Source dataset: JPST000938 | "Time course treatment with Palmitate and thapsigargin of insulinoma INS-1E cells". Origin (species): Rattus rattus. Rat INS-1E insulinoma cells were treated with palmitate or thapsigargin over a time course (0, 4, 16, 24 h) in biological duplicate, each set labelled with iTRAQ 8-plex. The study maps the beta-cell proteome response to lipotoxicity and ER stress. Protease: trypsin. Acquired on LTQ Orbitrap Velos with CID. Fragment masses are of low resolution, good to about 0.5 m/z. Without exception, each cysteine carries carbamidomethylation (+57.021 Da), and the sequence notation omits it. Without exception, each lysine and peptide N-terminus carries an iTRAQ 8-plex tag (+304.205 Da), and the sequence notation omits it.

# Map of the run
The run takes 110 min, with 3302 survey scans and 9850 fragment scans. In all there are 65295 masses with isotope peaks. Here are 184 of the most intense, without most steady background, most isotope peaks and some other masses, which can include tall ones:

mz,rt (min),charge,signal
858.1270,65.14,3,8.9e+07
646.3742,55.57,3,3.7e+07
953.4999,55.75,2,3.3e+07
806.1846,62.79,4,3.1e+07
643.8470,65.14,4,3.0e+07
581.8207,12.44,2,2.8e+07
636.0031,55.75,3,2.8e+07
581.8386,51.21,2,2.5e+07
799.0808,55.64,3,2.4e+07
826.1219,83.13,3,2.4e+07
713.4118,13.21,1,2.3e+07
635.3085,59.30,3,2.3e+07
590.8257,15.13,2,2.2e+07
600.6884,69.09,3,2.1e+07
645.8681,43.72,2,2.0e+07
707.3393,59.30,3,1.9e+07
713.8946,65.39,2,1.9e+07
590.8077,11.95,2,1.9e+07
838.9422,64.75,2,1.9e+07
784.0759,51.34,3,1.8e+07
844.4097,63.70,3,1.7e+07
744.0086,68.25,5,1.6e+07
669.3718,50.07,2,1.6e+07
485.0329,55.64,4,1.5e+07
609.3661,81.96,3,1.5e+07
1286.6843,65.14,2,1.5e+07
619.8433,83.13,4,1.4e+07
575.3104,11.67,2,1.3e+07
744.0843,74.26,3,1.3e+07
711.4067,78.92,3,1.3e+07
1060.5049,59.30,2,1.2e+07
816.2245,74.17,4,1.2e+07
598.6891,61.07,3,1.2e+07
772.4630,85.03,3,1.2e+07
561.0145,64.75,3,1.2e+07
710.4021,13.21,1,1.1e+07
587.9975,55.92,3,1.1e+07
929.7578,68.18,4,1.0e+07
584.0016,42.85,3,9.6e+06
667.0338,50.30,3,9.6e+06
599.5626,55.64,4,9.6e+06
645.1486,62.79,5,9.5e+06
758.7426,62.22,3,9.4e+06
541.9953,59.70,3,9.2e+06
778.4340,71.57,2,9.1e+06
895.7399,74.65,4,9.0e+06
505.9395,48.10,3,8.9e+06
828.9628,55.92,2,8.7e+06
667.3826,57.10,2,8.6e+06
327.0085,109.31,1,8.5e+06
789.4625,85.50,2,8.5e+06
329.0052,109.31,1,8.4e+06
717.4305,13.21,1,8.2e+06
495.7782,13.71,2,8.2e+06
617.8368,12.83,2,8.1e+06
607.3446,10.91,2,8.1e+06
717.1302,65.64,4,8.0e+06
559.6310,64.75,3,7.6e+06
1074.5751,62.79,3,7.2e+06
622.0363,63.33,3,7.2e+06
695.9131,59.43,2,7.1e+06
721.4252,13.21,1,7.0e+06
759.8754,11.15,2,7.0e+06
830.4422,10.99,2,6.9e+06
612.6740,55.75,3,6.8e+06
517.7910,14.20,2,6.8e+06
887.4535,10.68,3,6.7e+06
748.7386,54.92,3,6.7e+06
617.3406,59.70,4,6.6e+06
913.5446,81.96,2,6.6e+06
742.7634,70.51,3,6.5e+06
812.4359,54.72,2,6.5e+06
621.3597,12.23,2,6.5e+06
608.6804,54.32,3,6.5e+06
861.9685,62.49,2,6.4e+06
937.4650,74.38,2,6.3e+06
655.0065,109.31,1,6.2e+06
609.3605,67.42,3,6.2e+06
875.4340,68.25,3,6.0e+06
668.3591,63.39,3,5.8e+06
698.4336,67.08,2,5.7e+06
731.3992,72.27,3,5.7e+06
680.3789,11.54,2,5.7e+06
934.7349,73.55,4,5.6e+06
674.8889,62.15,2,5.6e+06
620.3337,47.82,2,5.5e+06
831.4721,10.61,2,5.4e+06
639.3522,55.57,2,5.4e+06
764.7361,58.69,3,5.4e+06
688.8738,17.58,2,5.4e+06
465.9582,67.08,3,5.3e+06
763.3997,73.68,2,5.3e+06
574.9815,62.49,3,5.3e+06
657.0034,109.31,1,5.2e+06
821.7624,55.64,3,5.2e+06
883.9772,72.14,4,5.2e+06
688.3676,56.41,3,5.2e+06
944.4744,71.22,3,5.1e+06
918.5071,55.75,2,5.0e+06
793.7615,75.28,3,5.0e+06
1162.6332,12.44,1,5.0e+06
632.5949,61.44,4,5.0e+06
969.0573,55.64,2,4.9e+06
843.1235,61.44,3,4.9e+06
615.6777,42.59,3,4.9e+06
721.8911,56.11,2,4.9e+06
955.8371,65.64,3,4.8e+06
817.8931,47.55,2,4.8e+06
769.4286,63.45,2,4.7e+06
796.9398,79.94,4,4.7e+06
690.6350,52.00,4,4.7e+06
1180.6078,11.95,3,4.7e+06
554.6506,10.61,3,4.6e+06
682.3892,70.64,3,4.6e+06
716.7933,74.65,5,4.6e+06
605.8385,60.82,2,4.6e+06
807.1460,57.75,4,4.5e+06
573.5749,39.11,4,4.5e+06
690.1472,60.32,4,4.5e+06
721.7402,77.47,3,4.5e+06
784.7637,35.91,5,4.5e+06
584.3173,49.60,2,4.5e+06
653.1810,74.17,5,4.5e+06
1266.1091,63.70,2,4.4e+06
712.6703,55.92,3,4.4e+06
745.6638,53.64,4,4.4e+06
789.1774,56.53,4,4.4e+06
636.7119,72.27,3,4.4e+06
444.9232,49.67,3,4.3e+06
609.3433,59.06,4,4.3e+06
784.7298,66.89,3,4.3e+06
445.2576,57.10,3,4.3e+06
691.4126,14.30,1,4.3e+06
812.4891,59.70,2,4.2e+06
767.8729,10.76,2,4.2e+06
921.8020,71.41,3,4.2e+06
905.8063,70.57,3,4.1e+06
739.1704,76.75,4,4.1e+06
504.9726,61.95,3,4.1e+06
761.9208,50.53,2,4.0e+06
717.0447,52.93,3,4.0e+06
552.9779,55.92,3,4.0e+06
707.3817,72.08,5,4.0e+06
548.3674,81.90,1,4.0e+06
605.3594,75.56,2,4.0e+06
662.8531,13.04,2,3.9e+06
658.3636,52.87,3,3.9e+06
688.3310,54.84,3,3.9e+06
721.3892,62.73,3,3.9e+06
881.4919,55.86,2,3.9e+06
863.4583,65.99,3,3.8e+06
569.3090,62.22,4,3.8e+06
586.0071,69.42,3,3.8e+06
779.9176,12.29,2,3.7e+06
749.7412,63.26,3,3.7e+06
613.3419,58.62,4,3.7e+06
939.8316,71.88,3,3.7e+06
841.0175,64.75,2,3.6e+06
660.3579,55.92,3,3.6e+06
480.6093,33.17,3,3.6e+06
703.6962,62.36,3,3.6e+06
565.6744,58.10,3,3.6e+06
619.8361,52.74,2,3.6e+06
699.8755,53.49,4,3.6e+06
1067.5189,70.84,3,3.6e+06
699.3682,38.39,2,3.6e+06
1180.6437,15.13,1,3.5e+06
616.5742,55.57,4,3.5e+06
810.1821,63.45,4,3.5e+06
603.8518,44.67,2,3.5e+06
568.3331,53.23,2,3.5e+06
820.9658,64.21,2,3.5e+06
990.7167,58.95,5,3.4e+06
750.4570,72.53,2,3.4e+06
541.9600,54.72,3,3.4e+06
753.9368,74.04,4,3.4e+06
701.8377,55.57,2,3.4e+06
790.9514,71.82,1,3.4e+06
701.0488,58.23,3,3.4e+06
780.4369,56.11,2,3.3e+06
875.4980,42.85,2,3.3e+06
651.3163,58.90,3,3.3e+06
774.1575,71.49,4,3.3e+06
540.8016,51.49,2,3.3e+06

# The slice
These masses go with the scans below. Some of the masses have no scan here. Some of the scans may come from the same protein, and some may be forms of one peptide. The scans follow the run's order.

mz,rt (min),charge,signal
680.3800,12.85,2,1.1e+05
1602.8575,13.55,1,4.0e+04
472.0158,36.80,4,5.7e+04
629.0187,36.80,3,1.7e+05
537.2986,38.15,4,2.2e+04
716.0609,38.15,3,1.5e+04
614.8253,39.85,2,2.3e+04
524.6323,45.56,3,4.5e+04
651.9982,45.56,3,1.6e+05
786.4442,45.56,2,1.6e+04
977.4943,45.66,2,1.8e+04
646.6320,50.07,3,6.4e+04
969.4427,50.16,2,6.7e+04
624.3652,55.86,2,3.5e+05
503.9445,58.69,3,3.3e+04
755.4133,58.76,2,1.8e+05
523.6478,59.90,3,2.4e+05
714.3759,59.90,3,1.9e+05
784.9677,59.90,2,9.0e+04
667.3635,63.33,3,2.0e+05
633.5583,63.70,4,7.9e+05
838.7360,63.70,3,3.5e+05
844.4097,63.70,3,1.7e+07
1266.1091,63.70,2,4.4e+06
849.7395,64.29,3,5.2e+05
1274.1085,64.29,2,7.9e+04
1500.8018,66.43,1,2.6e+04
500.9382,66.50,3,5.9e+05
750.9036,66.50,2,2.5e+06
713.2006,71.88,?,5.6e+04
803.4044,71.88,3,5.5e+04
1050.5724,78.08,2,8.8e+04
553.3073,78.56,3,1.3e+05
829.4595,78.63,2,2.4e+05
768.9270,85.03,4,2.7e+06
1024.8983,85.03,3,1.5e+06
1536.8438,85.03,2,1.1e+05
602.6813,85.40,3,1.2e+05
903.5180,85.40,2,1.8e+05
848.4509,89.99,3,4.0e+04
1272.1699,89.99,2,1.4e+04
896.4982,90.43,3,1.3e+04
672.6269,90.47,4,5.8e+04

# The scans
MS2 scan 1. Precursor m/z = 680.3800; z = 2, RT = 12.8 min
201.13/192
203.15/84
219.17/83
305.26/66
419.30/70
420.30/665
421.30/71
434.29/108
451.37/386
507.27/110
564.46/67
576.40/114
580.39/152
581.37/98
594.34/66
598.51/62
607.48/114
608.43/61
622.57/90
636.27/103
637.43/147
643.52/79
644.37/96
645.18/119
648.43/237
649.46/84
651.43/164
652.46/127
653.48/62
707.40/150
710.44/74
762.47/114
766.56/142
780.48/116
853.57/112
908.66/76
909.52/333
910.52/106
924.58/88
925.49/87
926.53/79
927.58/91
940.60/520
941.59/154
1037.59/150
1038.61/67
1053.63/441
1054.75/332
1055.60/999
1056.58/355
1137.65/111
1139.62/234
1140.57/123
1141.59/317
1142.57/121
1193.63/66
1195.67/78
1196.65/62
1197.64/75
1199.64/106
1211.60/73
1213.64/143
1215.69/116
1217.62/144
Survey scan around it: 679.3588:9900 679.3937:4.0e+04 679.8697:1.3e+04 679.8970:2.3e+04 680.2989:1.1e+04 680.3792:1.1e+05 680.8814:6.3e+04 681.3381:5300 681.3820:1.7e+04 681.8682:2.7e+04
Proposed peptide: DSSSVEK (95%)
Peak identities:
y1+ +K: 451.37
y2+ +E: 580.39
y4+ +SV: 766.56
y5+ +S: 853.57
y6+ +S: 940.60
b1+ +D: 420.30
b2+ +S: 507.27
b3+ +S: 594.34
b5+ +SV: 780.48
b6+ +E: 909.52
y1-NH3+: 434.29
b3-H2O+: 576.40
b5-H2O+: 762.47
b1+ 13C: 421.30
b6+ 13C: 910.52
y6+ 13C: 941.59

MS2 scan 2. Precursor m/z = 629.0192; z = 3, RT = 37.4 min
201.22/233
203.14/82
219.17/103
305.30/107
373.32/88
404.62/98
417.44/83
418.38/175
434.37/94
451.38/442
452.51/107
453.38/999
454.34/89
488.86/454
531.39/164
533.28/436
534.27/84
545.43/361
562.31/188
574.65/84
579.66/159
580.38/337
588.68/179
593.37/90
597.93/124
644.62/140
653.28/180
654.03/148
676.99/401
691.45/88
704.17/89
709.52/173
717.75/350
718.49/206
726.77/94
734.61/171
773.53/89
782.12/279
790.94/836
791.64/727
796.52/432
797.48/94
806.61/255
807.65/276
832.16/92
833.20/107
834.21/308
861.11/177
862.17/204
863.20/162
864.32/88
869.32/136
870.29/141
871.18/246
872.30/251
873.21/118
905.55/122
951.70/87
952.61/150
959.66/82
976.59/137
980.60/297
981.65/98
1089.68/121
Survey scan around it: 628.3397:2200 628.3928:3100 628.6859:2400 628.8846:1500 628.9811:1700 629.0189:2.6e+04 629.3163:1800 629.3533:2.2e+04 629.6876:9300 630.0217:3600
Proposed peptide: IDRTDAISEEK (99%)
Peak identities:
y1+ +K: 451.38
y2+ +E: 580.38
y3+ +E: 709.52
y4+ +S: 796.52
y6+ +AI: 980.60
y9++ +RTD: 676.99
y10++ +D: 734.61
b1+ +I: 418.38
b2+ +D: 533.28
b5+ +RTD: 905.55
b5++: 453.38
b6+ +A: 976.59
b6++: 488.86
b7+ +I: 1089.68
b7++: 545.43
b10++ +SEE: 717.75
y1-NH3+: 434.37
y3-H2O+: 691.45
b4-NH3+: 773.53
y1+ 13C: 452.51
b2+ 13C: 534.27
y4+ 13C: 797.48
y6+ 13C: 981.65

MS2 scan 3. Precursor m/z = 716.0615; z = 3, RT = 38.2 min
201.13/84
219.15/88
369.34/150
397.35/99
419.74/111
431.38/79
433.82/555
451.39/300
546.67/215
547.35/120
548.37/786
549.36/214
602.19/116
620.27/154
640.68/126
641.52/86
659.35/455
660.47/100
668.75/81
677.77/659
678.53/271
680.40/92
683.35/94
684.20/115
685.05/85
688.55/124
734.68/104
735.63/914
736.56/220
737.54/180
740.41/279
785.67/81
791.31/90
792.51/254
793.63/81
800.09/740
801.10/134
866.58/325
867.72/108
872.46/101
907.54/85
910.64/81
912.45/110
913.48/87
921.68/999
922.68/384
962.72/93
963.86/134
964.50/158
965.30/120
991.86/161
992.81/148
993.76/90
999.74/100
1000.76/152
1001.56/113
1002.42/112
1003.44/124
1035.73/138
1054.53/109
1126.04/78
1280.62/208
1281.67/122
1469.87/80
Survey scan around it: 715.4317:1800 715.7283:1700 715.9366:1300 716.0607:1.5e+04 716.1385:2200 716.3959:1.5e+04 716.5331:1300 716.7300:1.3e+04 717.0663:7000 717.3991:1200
Proposed peptide: KEPEFDDEPK (99%)
Peak identities:
y1+ +K: 451.39
y2+ +P: 548.37
y4+ +DE: 792.51
y5+ +D: 907.54
y6+ +F: 1054.53
y8+ +PE: 1280.62
b1++ +K: 369.34
b2+ +E: 866.58
b2++: 433.82
b5++ +PEF: 620.27
b6++ +D: 677.77
b7+ +D: 1469.87
b7++: 735.63
b8++ +E: 800.09
y2+ 13C: 549.36
y4+ 13C: 793.63
b2+ 13C: 867.72
y8+ 13C: 1281.67

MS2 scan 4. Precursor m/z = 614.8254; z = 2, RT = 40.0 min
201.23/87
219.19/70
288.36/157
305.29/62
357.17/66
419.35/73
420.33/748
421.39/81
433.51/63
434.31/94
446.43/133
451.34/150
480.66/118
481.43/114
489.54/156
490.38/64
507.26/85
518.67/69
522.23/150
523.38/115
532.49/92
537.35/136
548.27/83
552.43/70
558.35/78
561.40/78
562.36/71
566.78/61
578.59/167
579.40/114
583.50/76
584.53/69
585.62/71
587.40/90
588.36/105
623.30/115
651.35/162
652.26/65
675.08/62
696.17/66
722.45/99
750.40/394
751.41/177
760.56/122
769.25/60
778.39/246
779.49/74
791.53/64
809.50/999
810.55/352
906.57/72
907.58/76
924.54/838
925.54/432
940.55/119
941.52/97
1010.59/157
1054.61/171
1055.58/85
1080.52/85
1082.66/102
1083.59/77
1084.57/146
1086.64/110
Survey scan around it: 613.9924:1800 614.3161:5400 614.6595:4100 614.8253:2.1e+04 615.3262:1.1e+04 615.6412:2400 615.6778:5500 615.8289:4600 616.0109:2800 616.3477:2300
Proposed peptide: DSVTAFER (99%)
Peak identities:
y3+ +FER: 451.34
y4+ +A: 522.23
y5+ +T: 623.30
y6+ +V: 722.45
y7+ +S: 809.50
b1+ +D: 420.33
b2+ +S: 507.26
b5+ +VTA: 778.39
b7+ +FE: 1054.61
y3-NH3+: 434.31
y7-H2O+: 791.53
b3-H2O+: 588.36
b5-H2O+: 760.56
b6-H2O+: 907.58
b1+ 13C: 421.39
b5+ 13C: 779.49
y7+ 13C: 810.55
b7+ 13C: 1055.58

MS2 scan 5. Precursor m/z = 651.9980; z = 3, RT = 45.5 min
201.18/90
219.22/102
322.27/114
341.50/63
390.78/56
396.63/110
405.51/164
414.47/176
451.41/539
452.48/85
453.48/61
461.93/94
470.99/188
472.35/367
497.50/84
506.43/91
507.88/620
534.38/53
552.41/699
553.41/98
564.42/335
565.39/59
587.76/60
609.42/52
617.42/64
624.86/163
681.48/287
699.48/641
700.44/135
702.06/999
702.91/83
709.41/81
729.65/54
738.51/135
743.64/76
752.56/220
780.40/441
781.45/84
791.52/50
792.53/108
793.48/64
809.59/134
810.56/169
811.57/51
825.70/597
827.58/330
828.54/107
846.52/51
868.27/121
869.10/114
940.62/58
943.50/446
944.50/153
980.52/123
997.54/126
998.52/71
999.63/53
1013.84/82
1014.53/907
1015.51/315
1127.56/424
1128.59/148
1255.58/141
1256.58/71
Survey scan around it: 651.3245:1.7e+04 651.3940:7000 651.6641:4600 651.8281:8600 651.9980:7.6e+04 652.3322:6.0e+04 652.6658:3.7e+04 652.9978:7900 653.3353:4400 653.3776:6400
Proposed peptide: DCEAYALQM[+15.9949]TK (99%)
Peak identities:
y1+ +K: 451.41
y2+ +T: 552.41
y3+ +M[+15.9949]: 699.48
y4+ +Q: 827.58
y4++: 414.47
y5+ +L: 940.62
y5++: 470.99
y6++ +A: 506.43
y7++ +Y: 587.76
b3+ +DCE: 709.41
b4+ +A: 780.40
b4++: 390.78
b5+ +Y: 943.50
b5++: 472.35
b6+ +A: 1014.53
b6++: 507.88
b7+ +L: 1127.56
b7++: 564.42
b8+ +Q: 1255.58
b9++ +M[+15.9949]: 702.06
b10++ +T: 752.56
y2-H2O+: 534.38
y4-H2O+: 809.59
y4-NH3+: 810.56
y5-H2O++: 461.93
y6-H2O++: 497.50
b10-H2O++: 743.64
y3-H2O+ or a3+: 681.48
y1+ 13C: 452.48
y2+ 13C: 553.41
y3+ 13C: 700.44
b4+ 13C: 781.45
y4-NH3+ 13C: 811.57
y4+ 13C: 828.54
b5+ 13C: 944.50
b6+ 13C: 1015.51
b7+ 13C: 1128.59
b8+ 13C: 1256.58

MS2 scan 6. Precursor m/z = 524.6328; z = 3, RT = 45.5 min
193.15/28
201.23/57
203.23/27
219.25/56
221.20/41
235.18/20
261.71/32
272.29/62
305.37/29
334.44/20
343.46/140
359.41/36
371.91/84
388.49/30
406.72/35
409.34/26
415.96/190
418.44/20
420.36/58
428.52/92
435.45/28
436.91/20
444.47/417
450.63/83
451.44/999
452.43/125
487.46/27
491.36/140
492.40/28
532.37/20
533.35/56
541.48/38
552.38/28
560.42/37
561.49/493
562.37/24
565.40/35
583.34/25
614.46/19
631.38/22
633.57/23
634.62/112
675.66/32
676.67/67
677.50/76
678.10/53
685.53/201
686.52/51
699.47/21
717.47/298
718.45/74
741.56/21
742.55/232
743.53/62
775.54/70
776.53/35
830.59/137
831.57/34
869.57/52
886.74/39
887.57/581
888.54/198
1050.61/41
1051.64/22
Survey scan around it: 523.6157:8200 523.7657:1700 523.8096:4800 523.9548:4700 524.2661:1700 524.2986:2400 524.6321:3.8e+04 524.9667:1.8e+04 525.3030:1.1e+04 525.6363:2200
Proposed peptide: DAPELGYAK (99%)
Peak identities:
y1+ +K: 451.44
y3+ +YA: 685.53
y3++: 343.46
y4+ +G: 742.55
y4++: 371.91
y5++ +L: 428.52
y7++ +PE: 541.48
b1+ +D: 420.36
b2+ +A: 491.36
b4+ +PE: 717.47
b4++: 359.41
b5+ +L: 830.59
b5++: 415.96
b6+ +G: 887.57
b6++: 444.47
b7+ +Y: 1050.61
b8++ +A: 561.49
b4-H2O+: 699.47
b6-H2O+: 869.57
a3+: 560.42
y1+ 13C: 452.43
b2+ 13C: 492.40
y3+ 13C: 686.52
b4+ 13C: 718.45
y4+ 13C: 743.53
b5+ 13C: 831.57
b6+ 13C: 888.54
b7+ 13C: 1051.64

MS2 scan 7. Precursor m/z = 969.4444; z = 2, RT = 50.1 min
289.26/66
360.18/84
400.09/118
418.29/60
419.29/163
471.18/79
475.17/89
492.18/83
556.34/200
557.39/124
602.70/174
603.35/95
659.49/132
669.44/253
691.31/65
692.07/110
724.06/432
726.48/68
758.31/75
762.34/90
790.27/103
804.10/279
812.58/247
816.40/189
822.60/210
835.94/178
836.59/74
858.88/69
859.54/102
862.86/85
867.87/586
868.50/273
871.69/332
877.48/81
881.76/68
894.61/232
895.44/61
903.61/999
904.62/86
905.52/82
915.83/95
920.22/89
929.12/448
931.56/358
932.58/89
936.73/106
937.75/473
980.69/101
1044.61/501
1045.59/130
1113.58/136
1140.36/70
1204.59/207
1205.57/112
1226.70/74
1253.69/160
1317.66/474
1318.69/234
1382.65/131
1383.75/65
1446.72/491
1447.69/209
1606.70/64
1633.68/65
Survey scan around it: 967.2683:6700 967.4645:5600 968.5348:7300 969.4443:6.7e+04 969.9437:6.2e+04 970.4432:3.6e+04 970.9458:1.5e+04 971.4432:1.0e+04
Proposed peptide: NHIM[+15.9949]DLCIECQAN (99%)
Peak identities:
y4+: 492.18
y11+: 1382.65
b1+ +N: 419.29
b2+ +H: 556.34
b3+ +I: 669.44
b4+ +M[+15.9949]: 816.40
b5+ +D: 931.56
b6+ +L: 1044.61
b7+ +C: 1204.59
b8+ +I: 1317.66
b8++: 659.49
b9+ +E: 1446.72
b9++: 724.06
b10+ +C: 1606.70
b10++: 804.10
b11++ +Q: 867.87
b12++ +A: 903.61
y4-NH3+: 475.17
b11-H2O++: 858.88
b5+ 13C: 932.58
b6+ 13C: 1045.59
b7+ 13C: 1205.57
b8+ 13C: 1318.69
y11+ 13C: 1383.75
b9+ 13C: 1447.69

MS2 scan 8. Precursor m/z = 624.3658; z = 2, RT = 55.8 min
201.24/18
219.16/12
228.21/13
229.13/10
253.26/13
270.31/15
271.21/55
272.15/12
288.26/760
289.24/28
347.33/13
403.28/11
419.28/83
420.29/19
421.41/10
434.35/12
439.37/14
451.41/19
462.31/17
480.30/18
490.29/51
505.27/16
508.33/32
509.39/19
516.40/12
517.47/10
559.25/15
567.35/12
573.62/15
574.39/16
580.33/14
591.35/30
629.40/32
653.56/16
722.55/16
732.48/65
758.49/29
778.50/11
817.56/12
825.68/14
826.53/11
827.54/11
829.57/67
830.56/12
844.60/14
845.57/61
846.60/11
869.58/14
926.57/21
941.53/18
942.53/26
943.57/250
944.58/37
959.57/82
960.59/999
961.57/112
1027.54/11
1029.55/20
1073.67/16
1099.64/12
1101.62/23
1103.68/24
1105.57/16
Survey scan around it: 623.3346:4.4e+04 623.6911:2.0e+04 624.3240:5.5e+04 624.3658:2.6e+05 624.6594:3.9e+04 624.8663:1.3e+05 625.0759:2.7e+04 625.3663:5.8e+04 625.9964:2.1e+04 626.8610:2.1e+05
Proposed peptide: NAELIDLR (99%)
Peak identities:
y2+ +LR: 288.26
y5+ +LID: 629.40
y6+ +E: 758.49
y7+ +A: 829.57
b1+ +N: 419.28
b2+ +A: 490.29
b4+ +EL: 732.48
b5+ +I: 845.57
b6+ +D: 960.59
y2-NH3+: 271.21
b6-H2O+: 942.53
b6-NH3+: 943.57
a3+: 591.35
b1+ 13C: 420.29
y7+ 13C: 830.56
b5+ 13C: 846.60
b6-NH3+ 13C: 944.58
b6+ 13C: 961.57

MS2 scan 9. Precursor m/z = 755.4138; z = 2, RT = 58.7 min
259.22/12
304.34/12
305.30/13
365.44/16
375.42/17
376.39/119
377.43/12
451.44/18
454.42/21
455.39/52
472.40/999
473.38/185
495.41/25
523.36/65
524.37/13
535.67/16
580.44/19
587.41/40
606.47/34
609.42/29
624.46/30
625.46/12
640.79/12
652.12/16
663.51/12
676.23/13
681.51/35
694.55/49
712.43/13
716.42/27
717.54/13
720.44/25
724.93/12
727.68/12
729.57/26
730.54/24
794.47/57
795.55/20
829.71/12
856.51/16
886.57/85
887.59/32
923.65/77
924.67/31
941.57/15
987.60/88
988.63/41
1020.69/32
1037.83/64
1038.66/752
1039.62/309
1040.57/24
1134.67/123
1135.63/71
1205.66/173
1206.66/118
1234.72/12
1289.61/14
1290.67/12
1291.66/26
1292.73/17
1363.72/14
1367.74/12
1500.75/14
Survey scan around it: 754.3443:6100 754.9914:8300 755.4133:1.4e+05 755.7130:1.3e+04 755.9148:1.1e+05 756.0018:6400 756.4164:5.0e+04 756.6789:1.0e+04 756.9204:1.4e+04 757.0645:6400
Proposed peptide: AFTGIEDPVTR (99%)
Peak identities:
y4+: 472.40
y5+ +D: 587.41
y6+ +E: 716.42
y8+ +GI: 886.57
y9+ +T: 987.60
y10+ +F: 1134.67
b1+ +A: 376.39
b2+ +F: 523.36
b3+ +T: 624.46
b4+ +G: 681.51
b5+ +I: 794.47
b6+ +E: 923.65
b7+ +D: 1038.66
b9+ +PV: 1234.72
y4-H2O+: 454.42
y4-NH3+: 455.39
b3-H2O+: 606.47
b7-H2O+: 1020.69
a2+: 495.41
b1+ 13C: 377.43
y4+ 13C: 473.38
b2+ 13C: 524.37
b3+ 13C: 625.46
y6+ 13C: 717.54
b5+ 13C: 795.55
y8+ 13C: 887.59
b6+ 13C: 924.67
y9+ 13C: 988.63
b7+ 13C: 1039.62

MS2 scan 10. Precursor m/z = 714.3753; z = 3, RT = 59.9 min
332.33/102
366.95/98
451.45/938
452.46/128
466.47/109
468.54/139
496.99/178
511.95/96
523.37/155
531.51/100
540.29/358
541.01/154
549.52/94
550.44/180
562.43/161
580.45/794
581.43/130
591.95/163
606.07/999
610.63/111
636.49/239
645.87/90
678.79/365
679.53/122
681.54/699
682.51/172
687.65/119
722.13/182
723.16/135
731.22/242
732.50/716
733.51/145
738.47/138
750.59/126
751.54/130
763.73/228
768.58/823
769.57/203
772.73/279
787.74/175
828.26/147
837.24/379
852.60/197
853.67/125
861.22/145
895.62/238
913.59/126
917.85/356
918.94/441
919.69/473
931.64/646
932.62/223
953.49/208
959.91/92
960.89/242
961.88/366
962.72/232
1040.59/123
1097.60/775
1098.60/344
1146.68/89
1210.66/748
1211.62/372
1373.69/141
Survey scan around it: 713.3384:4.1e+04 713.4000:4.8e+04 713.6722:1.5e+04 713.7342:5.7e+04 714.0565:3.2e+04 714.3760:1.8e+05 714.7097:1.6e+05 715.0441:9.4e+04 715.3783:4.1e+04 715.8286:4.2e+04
Proposed peptide: W[+31.9898]IDTTSGIYSTEK (90%)
Peak identities:
y1+ +K: 451.45
y2+ +E: 580.45
y3+ +T: 681.54
y4+ +S: 768.58
y5+ +Y: 931.64
y5++: 466.47
b1+ +W[+31.9898]: 523.37
b2+ +I: 636.49
b3+ +D: 751.54
b4+ +T: 852.60
b5+ +T: 953.49
b6+ +S: 1040.59
b7+ +G: 1097.60
b7++: 549.52
b8+ +I: 1210.66
b8++: 606.07
b9++ +Y: 687.65
b10++ +S: 731.22
y2-H2O+: 562.43
y4-H2O+: 750.59
y5-H2O+: 913.59
b6-H2O++: 511.95
b7-H2O++: 540.29
b10-H2O++: 722.13
b11-H2O++: 772.73
b12-H2O++: 837.24
y1+ 13C: 452.46
y2+ 13C: 581.43
y3+ 13C: 682.51
y4+ 13C: 769.57
b4+ 13C: 853.67
y5+ 13C: 932.62
b7+ 13C: 1098.60
b8+ 13C: 1211.62

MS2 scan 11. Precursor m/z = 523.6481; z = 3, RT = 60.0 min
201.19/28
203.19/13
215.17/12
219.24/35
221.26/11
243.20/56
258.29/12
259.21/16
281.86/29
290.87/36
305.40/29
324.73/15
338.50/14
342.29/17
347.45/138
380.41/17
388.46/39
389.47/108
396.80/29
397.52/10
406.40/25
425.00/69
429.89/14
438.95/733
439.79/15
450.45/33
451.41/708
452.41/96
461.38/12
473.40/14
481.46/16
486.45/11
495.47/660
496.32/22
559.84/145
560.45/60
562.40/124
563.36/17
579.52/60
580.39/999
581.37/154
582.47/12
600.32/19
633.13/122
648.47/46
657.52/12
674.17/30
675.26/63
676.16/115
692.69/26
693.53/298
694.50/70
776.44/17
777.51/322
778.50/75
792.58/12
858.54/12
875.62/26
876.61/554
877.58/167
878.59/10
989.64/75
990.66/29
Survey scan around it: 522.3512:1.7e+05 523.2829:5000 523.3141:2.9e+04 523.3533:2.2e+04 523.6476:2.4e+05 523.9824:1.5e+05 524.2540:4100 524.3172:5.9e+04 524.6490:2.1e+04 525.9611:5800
Proposed peptide: TIEEVIEK (90%) / TLEEVLEK (5%)
Peak identities (top candidate):
y1+ +K: 451.41
y2+ +E: 580.39
y2++: 290.87
y3+ +I: 693.53
y3++: 347.45
y4+ +V: 792.58
y4++: 396.80
b1+ +T: 406.40
b3+ +IE: 648.47
b4+ +E: 777.51
b4++: 389.47
b5+ +V: 876.61
b5++: 438.95
b6+ +I: 989.64
b6++: 495.47
b7++ +E: 559.84
y2-H2O+: 562.40
y1+ 13C: 452.41
y2-H2O+ 13C: 563.36
y2+ 13C: 581.37
y3+ 13C: 694.50
b4+ 13C: 778.50
b5+ 13C: 877.58
b6+ 13C: 990.66

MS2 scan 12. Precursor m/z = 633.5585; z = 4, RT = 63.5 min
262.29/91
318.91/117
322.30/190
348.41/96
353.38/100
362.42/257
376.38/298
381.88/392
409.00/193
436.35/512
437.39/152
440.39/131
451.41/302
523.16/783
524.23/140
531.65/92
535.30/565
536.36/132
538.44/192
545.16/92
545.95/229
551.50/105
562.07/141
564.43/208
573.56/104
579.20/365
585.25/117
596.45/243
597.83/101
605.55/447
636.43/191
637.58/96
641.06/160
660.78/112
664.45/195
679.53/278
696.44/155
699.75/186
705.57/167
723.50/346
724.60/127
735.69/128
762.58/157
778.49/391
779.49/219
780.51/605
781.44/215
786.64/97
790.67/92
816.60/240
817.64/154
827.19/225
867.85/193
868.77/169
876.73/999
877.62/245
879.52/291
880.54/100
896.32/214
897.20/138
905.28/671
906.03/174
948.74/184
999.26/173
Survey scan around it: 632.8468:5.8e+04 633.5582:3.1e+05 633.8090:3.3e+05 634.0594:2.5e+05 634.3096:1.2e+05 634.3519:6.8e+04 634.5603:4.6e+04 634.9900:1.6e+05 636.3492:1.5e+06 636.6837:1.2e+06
Proposed peptide: AM[+15.9949]LSGPGQFAENETNEVNFR (99%)
Peak identities:
y2+ +FR: 322.30
y3+ +N: 436.35
y4+ +V: 535.30
y5+ +E: 664.45
y6+ +N: 778.49
y7+ +T: 879.52
y12++: 735.69
y15++ +PGQ: 876.73
y16++ +G: 905.28
y17++ +S: 948.74
b1+ +A: 376.38
b3+ +M[+15.9949]L: 636.43
b4+ +S: 723.50
b5+ +G: 780.51
b9++: 605.55
b10++ +A: 641.06
b13++ +ENE: 827.19
b16++ +TNE: 999.26
b11++ or b4-H2O+: 705.57
b12++ or b5-H2O+: 762.58
y3+ 13C: 437.39
y4+ 13C: 536.36
b3+ 13C: 637.58
b4+ 13C: 724.60
y6+ 13C: 779.49
b5+ 13C: 781.44
y7+ 13C: 880.54

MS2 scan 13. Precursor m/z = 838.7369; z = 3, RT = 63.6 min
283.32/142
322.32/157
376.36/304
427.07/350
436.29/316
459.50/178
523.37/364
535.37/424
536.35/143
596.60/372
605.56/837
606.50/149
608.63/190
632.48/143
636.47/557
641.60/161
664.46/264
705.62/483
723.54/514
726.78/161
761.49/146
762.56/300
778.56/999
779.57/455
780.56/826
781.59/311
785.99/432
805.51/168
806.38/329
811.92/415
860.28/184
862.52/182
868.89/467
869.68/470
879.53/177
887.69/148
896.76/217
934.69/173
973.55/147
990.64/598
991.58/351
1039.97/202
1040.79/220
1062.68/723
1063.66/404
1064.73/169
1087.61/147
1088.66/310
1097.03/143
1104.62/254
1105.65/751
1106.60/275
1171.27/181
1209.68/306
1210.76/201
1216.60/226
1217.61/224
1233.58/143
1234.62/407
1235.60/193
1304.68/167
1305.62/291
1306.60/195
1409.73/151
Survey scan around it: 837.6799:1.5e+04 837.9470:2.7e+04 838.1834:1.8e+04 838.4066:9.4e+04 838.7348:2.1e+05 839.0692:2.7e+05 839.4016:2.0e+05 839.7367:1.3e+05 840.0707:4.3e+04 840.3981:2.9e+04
Proposed peptide: no confident match

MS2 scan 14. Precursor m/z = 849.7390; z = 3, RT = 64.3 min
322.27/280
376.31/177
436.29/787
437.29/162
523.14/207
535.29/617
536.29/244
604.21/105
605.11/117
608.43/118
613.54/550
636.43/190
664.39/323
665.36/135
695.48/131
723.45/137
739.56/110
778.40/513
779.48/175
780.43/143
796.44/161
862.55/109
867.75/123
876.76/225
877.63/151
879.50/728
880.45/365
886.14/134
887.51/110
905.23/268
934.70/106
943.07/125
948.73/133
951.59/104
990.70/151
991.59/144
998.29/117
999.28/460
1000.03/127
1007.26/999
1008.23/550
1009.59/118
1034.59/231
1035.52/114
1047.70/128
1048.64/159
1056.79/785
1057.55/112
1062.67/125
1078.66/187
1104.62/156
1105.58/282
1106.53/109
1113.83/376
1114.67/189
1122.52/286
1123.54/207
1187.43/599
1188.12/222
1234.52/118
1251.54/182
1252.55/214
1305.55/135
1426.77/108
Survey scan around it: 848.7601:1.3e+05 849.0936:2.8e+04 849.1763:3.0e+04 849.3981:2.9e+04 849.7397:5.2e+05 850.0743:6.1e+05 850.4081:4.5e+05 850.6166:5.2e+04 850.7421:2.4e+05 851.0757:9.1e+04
Compared with scan 12, the neutral mass is about 15.99 Da heavier. Recurring here: scan 12's y2+, y3+, y4+, y5+, y6+, y7+, y16++ and y17++. Shifted by that mass, divided by the ion's charge: scan 12's b4+ to 739.56, b5+ to 796.44, b9++ to 613.54, b16++ to 1007.26.
Proposed peptide: AM[+31.9898]LSGPGQFAENETNEVNFR (85%) / none of these (15%)
Peak identities:
y2+ +FR: 322.27
y3+ +N: 436.29
y4+ +V: 535.29
y5+ +E: 664.39
y6+ +N: 778.40
y7+ +T: 879.50
y9+ +NE: 1122.52
y10+ +E: 1251.54
y16++: 905.23
y17++ +S: 948.73
b1+ +A: 376.31
b4+ +M[+31.9898]LS: 739.56
b5+ +G: 796.44
b8+ +PGQ: 1078.66
b9++ +F: 613.54
b16++: 1007.26
b17++ +V: 1056.79
b18++ +N: 1113.83
b19++ +F: 1187.43
y10-NH3+: 1234.52
y11-NH3+: 1305.55
b17-H2O++: 1047.70
y15++ or b14-H2O++: 876.76
b18-H2O++ or y9-H2O+: 1104.62
y3+ 13C: 437.29
y4+ 13C: 536.29
y5+ 13C: 665.36
y6+ 13C: 779.48
y7+ 13C: 880.45
y9+ 13C: 1123.54

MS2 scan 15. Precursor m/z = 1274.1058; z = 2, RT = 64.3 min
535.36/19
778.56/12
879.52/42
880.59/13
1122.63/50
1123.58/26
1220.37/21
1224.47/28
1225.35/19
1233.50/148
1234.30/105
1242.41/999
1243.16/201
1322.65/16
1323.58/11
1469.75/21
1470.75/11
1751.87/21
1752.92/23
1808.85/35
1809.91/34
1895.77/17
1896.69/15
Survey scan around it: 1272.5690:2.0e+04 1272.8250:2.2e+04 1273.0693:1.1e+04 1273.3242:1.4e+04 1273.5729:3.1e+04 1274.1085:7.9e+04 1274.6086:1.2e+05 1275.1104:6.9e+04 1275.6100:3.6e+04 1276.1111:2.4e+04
Proposed peptide: AM[+31.9898]LSGPGQFAENETNEVNFR (40%) / none of these (60%)
Peak identities:
y4+: 535.36
y7+ +TNE: 879.52
y9+ +NE: 1122.63
y11+ +AE: 1322.65
y12+ +F: 1469.75
y16+: 1808.85
y10-H2O+: 1233.50
y7+ 13C: 880.59
y9+ 13C: 1123.58
y10-H2O+ 13C: 1234.30
y11+ 13C: 1323.58
y12+ 13C: 1470.75
y16+ 13C: 1809.91

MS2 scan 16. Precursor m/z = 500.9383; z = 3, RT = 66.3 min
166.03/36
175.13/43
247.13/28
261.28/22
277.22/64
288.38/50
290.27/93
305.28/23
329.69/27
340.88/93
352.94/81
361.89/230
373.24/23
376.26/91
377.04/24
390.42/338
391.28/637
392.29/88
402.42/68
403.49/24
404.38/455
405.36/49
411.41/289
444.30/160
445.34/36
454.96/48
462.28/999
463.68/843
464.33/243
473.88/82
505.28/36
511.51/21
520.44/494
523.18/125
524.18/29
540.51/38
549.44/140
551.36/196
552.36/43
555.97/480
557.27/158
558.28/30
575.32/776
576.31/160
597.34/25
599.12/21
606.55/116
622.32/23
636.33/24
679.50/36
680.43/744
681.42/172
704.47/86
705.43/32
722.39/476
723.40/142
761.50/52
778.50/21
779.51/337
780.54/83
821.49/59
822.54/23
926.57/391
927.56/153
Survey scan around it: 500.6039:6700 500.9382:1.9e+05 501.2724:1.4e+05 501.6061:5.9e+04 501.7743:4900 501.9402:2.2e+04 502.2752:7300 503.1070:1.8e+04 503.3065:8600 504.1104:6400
Proposed peptide: VFEVM[+15.9949]LATDR (99%)
Peak identities:
y1+ +R: 175.13
y2+ +D: 290.27
y3+ +T: 391.28
y4+ +A: 462.28
y5+ +L: 575.32
y5++: 288.38
y6+ +M[+15.9949]: 722.39
y6++: 361.89
y7+ +V: 821.49
y7++: 411.41
y9++ +FE: 549.44
b1+ +V: 404.38
b2+ +F: 551.36
b3+ +E: 680.43
b3++: 340.88
b4+ +V: 779.51
b4++: 390.42
b5+ +M[+15.9949]: 926.57
b5++: 463.68
b6++ +L: 520.44
b7++ +A: 555.97
b8++ +T: 606.55
y3-H2O+: 373.24
y4-H2O+: 444.30
y6-H2O++: 352.94
b4-H2O+: 761.50
b8-H2O++: 597.34
a1+: 376.26
y3+ 13C: 392.29
b1+ 13C: 405.36
b2+ 13C: 552.36
y5+ 13C: 576.31
b3+ 13C: 681.42
y6+ 13C: 723.40
b4+ 13C: 780.54
y7+ 13C: 822.54
b5+ 13C: 927.56

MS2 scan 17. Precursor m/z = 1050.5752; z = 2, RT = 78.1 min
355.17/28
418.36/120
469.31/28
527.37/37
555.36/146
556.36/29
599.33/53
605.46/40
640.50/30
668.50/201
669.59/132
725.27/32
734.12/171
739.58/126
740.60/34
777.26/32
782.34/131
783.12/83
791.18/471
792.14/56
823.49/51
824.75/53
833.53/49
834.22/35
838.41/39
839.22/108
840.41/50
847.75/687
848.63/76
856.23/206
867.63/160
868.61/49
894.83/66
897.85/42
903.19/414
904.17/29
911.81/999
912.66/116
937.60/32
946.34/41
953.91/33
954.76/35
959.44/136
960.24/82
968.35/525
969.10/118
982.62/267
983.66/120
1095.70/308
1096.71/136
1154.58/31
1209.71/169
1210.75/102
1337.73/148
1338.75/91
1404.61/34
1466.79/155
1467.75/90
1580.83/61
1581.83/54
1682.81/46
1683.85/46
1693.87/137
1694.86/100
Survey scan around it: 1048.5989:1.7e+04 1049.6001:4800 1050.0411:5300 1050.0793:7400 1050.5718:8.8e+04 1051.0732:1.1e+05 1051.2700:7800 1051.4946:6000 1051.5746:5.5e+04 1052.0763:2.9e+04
Proposed peptide: SRLVWATGGGDGGMK (35%) / LGTESLAGISPASHSRGR (20%) / none of these (45%)
Peak identities (top candidate):
y8+: 982.62
y10+ +AT: 1154.58
b11+: 1404.61
y8+ 13C: 983.66

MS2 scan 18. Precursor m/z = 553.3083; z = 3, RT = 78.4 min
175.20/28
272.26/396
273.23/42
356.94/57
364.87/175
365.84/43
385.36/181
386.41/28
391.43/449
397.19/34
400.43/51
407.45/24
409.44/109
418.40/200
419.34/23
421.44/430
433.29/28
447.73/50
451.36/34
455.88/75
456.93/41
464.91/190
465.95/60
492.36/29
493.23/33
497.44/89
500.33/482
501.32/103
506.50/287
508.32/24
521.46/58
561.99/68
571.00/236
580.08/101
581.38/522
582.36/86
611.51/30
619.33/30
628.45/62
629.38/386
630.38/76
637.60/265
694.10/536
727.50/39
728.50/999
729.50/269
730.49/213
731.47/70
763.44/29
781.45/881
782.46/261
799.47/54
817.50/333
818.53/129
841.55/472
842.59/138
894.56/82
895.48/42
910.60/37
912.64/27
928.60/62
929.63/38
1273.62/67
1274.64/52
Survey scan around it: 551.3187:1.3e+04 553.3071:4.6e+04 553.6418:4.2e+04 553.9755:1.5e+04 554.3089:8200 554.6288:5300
Proposed peptide: LYFLSTEDLPR (99%)
Peak identities:
y1+ +R: 175.20
y2+ +P: 272.26
y3+ +L: 385.36
y4+ +D: 500.33
y5+ +E: 629.38
y7+ +ST: 817.50
y7++: 409.44
b1+ +L: 418.40
b2+ +Y: 581.38
b3+ +F: 728.50
b3++: 364.87
b4+ +L: 841.55
b4++: 421.44
b5+ +S: 928.60
b5++: 464.91
b7++ +TE: 580.08
b8+ +D: 1273.62
b8++: 637.60
b9++ +L: 694.10
y7-H2O+: 799.47
b5-H2O+: 910.60
b5-H2O++: 455.88
b6-H2O++: 506.50
b7-H2O++: 571.00
b8-H2O++: 628.45
y3+ 13C: 386.41
b1+ 13C: 419.34
y4+ 13C: 501.32
b2+ 13C: 582.36
y5+ 13C: 630.38
b3+ 13C: 729.50
y7+ 13C: 818.53
b4+ 13C: 842.59
b5+ 13C: 929.63
b8+ 13C: 1274.64

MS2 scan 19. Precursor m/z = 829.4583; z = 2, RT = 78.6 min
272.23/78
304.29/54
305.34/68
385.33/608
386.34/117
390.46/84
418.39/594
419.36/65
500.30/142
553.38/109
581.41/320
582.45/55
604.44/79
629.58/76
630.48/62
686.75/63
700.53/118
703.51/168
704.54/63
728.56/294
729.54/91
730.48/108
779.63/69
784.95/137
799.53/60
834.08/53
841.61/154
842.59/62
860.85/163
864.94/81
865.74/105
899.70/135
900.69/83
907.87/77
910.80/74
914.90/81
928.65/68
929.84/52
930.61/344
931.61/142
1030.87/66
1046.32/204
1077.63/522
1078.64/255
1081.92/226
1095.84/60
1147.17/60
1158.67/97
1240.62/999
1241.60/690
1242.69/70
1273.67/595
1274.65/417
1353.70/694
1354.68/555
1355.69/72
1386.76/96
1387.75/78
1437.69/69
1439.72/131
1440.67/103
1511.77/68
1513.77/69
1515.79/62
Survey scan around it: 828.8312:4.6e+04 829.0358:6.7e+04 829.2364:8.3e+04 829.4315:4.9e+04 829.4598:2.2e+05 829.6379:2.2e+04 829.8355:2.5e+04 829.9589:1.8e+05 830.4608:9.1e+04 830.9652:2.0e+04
Same neutral mass as scan 18, in a different charge state and at about the same time. Recurring here: that scan's b2+, b3+, b4+, b5+, b8+, y2+, y3+ and y4+.
Proposed peptide: LYFLSTEDLPR (99%)
Peak identities:
y2+ +PR: 272.23
y3+ +L: 385.33
y4+ +D: 500.30
y6+ +TE: 730.48
y8+ +LS: 930.61
y9+ +F: 1077.63
y10+ +Y: 1240.62
b1+ +L: 418.39
b2+ +Y: 581.41
b3+ +F: 728.56
b4+ +L: 841.61
b5+ +S: 928.65
b7+ +TE: 1158.67
b8+ +D: 1273.67
b9+ +L: 1386.76
y7-H2O+: 799.53
a1+: 390.46
a2+: 553.38
a3+: 700.53
y3+ 13C: 386.34
b1+ 13C: 419.36
b2+ 13C: 582.45
b3+ 13C: 729.54
b4+ 13C: 842.59
y8+ 13C: 931.61
y9+ 13C: 1078.64
y10+ 13C: 1241.60
b8+ 13C: 1274.65
b9+ 13C: 1387.75

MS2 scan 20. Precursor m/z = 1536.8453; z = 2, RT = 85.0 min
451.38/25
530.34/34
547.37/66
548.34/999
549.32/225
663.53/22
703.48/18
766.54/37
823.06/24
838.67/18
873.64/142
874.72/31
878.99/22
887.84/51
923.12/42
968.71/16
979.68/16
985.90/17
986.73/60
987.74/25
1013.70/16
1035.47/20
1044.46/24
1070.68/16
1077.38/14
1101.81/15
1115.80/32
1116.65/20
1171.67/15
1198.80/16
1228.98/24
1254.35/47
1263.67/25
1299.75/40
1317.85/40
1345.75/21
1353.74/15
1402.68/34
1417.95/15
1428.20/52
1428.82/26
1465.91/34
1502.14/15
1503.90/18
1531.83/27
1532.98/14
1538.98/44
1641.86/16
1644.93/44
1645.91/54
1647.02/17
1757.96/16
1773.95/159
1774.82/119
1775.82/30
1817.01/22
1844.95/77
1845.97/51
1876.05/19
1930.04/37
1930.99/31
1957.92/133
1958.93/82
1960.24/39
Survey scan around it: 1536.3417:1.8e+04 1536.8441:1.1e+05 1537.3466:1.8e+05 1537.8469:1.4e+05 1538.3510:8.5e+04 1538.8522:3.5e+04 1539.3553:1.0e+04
Proposed peptide: IREYFGQFGEIEAIELPIDPK (99%)
Peak identities:
y1+ +K: 451.38
y2+ +P: 548.34
y3+ +D: 663.53
y5+ +PI: 873.64
y6+ +L: 986.73
y7+ +E: 1115.80
y8+ +I: 1228.98
y9+ +A: 1299.75
y10+ +E: 1428.82
b3+ +IRE: 703.48
b8+: 1345.75
b9+ +G: 1402.68
b10+ +E: 1531.83
b11+ +I: 1644.93
b12+ +E: 1773.95
b13+ +A: 1844.95
b14+ +I: 1957.92
y2-H2O+: 530.34
a8+: 1317.85
a13+: 1817.01
a14+: 1930.04
y2+ 13C: 549.32
y5+ 13C: 874.72
y6+ 13C: 987.74
y7+ 13C: 1116.65
b10+ 13C: 1532.98
b11+ 13C: 1645.91
b12+ 13C: 1774.82
b13+ 13C: 1845.97
b14+ 13C: 1958.93

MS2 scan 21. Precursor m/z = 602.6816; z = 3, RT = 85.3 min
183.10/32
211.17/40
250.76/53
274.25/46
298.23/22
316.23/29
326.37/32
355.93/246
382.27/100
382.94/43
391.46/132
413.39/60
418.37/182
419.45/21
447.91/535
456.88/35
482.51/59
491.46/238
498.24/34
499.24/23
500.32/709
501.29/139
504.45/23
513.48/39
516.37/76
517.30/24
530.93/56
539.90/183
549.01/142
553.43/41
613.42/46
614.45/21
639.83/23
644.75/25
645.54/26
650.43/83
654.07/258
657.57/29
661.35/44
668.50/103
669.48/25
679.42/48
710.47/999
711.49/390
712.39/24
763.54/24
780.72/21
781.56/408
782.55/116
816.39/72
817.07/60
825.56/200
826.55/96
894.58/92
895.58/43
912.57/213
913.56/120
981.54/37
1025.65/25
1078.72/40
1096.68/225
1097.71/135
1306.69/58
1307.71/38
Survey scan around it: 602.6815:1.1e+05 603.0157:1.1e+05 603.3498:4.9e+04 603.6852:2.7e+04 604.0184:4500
Proposed peptide: LYSLLSDPIPEVR (99%)
Peak identities:
y2+ +VR: 274.25
y4+ +PE: 500.32
y4++: 250.76
y6+ +PI: 710.47
y6++: 355.93
y7+ +D: 825.56
y7++: 413.39
y8+ +S: 912.57
y8++: 456.88
y9+ +L: 1025.65
y9++: 513.48
b1+ +L: 418.37
b3+ +YS: 668.50
b4+ +L: 781.56
b4++: 391.46
b5+ +L: 894.58
b6+ +S: 981.54
b6++: 491.46
b7+ +D: 1096.68
b7++: 549.01
b9+ +PI: 1306.69
b9++: 654.07
b3-H2O+: 650.43
b4-H2O+: 763.54
b7-H2O+: 1078.72
b7-H2O++: 539.90
a2+: 553.43
b5++ or y8-H2O++: 447.91
b1+ 13C: 419.45
y4+ 13C: 501.29
b3+ 13C: 669.48
y6+ 13C: 711.49
b4+ 13C: 782.55
y7+ 13C: 826.55
b5+ 13C: 895.58
y8+ 13C: 913.56
b7+ 13C: 1097.71
b9+ 13C: 1307.71

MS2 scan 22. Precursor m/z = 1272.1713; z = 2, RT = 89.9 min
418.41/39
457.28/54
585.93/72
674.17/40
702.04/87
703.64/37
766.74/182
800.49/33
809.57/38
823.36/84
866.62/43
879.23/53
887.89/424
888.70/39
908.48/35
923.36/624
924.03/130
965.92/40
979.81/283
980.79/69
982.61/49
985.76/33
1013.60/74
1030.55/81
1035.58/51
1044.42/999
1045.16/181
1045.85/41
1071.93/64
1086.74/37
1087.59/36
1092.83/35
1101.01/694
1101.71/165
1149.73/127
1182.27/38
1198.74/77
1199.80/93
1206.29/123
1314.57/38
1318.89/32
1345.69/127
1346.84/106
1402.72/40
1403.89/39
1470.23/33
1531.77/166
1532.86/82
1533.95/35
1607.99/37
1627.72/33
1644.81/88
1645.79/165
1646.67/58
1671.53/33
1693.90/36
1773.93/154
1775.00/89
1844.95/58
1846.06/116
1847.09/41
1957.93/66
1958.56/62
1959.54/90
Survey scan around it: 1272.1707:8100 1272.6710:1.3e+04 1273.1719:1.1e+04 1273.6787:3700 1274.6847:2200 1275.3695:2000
Against scan 20, this peptide measures about 529.35 Da lighter. The peaks in common include that scan's b9+, b10+, b11+, b12+, b13+ and b14+. Moved by the same mass: that scan's y6+ to 457.28 (y4+ here).
Proposed peptide: IREYFGQFGEIEAIELPID (99%)
Peak identities:
y4+: 457.28
b1+ +I: 418.41
b4+ +REY: 866.62
b5+ +F: 1013.60
b9+: 1402.72
b9++: 702.04
b10+ +E: 1531.77
b11+ +I: 1644.81
b12+ +E: 1773.93
b12++: 887.89
b13+ +A: 1844.95
b13++: 923.36
b14+ +I: 1957.93
b14++: 979.81
b15++ +E: 1044.42
b16++ +L: 1101.01
y12+ or b8+: 1345.69
b9+ 13C: 1403.89
b10+ 13C: 1532.86
b12+ 13C: 1775.00

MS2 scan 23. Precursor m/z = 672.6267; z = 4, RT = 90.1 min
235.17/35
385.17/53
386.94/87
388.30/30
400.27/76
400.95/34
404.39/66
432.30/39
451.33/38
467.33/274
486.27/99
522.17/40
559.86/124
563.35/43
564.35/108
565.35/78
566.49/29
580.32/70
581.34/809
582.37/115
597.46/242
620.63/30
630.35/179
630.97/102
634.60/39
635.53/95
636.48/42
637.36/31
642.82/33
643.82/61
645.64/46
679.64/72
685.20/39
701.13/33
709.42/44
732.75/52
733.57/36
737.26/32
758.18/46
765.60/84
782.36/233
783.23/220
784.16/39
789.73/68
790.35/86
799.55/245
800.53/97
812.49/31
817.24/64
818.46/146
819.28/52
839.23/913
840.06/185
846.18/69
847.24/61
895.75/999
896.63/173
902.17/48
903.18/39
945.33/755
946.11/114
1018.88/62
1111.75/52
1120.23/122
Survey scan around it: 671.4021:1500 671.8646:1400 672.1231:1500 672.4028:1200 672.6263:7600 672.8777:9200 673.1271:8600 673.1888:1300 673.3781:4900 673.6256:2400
Proposed peptide: M[+31.9898]LAEDELRDAVLLVFANK (85%) / none of these (15%)
Peak identities:
y1+ +K: 451.33
y15++: 1018.88
b2+ +M[+31.9898]L: 581.34
b11++: 790.35
y4-H2O+: 765.60
y14-H2O++: 945.33
b2-H2O+: 563.35
b2+ 13C: 582.37

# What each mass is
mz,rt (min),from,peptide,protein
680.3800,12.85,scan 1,DSSSVEK,Hnrnpab
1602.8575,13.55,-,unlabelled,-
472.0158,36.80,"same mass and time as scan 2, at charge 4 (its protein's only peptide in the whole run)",IDRTDAISEEK,Sar1a (rests on one peptide)
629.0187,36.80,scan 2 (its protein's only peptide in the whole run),IDRTDAISEEK,Sar1a (rests on one peptide)
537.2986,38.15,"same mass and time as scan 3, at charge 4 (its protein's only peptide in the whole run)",KEPEFDDEPK,Thrap3 (rests on one peptide)
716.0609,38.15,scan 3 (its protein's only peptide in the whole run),KEPEFDDEPK,Thrap3 (rests on one peptide)
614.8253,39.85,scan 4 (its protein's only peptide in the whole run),DSVTAFER,Map9 (rests on one peptide)
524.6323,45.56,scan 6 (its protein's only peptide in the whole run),DAPELGYAK,Nploc4 (rests on one peptide)
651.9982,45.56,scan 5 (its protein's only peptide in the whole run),DCEAYALQM[+15.9949]TK,Mtrex (rests on one peptide)
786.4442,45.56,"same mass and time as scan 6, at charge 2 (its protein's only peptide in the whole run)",DAPELGYAK,Nploc4 (rests on one peptide)
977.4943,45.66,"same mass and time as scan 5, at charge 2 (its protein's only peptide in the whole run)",DCEAYALQM[+15.9949]TK,Mtrex (rests on one peptide)
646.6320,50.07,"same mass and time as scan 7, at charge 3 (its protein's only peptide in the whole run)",NHIM[+15.9949]DLCIECQAN,Rbx1 (rests on one peptide)
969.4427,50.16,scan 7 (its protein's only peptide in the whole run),NHIM[+15.9949]DLCIECQAN,Rbx1 (rests on one peptide)
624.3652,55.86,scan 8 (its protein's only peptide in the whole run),NAELIDLR,Akap9 (rests on one peptide)
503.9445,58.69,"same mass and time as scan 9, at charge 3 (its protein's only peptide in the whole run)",AFTGIEDPVTR,Evpl (rests on one peptide)
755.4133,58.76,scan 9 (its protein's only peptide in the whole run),AFTGIEDPVTR,Evpl (rests on one peptide)
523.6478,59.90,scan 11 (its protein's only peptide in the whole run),TIEEVIEK,Pitrm1 (rests on one peptide)
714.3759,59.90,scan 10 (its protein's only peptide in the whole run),W[+31.9898]IDTTSGIYSTEK,Lmo7 (rests on one peptide)
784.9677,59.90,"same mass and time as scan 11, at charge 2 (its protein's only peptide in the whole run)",TIEEVIEK,Pitrm1 (rests on one peptide)
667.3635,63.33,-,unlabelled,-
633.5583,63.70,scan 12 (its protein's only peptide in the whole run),AM[+15.9949]LSGPGQFAENETNEVNFR,Eloc (rests on one peptide)
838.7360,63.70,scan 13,unlabelled,-
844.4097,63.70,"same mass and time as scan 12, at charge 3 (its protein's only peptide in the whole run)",AM[+15.9949]LSGPGQFAENETNEVNFR,Eloc (rests on one peptide)
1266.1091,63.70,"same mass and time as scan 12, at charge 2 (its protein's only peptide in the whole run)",AM[+15.9949]LSGPGQFAENETNEVNFR,Eloc (rests on one peptide)
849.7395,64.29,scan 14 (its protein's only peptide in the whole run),AM[+31.9898]LSGPGQFAENETNEVNFR,Eloc (rests on one peptide)
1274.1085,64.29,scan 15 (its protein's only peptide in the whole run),AM[+31.9898]LSGPGQFAENETNEVNFR (only a guess),"Eloc, if the peptide is right (rests on one peptide)"
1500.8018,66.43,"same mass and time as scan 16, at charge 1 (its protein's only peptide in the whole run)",VFEVM[+15.9949]LATDR,Pcmt1 (rests on one peptide)
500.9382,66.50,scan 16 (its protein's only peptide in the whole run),VFEVM[+15.9949]LATDR,Pcmt1 (rests on one peptide)
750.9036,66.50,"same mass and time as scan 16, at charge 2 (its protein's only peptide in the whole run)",VFEVM[+15.9949]LATDR,Pcmt1 (rests on one peptide)
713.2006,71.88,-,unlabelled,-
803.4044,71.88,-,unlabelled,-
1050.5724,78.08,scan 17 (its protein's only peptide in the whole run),SRLVWATGGGDGGMK (only a guess),"RCG62419 (A6HBH7), if the peptide is right (rests on one peptide)"
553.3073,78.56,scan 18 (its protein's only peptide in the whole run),LYFLSTEDLPR,Dpp6 (rests on one peptide)
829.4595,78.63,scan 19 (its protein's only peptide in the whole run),LYFLSTEDLPR,Dpp6 (rests on one peptide)
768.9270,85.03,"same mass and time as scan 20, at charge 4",IREYFGQFGEIEAIELPIDPK,Hnrnpab
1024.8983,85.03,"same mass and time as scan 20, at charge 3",IREYFGQFGEIEAIELPIDPK,Hnrnpab
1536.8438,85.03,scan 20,IREYFGQFGEIEAIELPIDPK,Hnrnpab
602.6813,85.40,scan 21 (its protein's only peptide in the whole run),LYSLLSDPIPEVR,Rptor (rests on one peptide)
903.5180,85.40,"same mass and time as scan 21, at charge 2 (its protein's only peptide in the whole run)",LYSLLSDPIPEVR,Rptor (rests on one peptide)
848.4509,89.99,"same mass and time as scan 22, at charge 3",IREYFGQFGEIEAIELPID,Hnrnpab
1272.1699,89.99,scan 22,IREYFGQFGEIEAIELPID,Hnrnpab
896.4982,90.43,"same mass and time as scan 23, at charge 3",M[+31.9898]LAEDELRDAVLLVFANK,Arf1 (or a close relative)
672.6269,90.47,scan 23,M[+31.9898]LAEDELRDAVLLVFANK,Arf1 (or a close relative)

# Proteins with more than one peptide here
- Scans 1, 20 and 22: 3 peptides of Heterogeneous nuclear ribonucleoprotein A/B (Hnrnpab, A6HE59, Rattus norvegicus). These scans cover residues 125-131 and 175-195 of its 332 residues.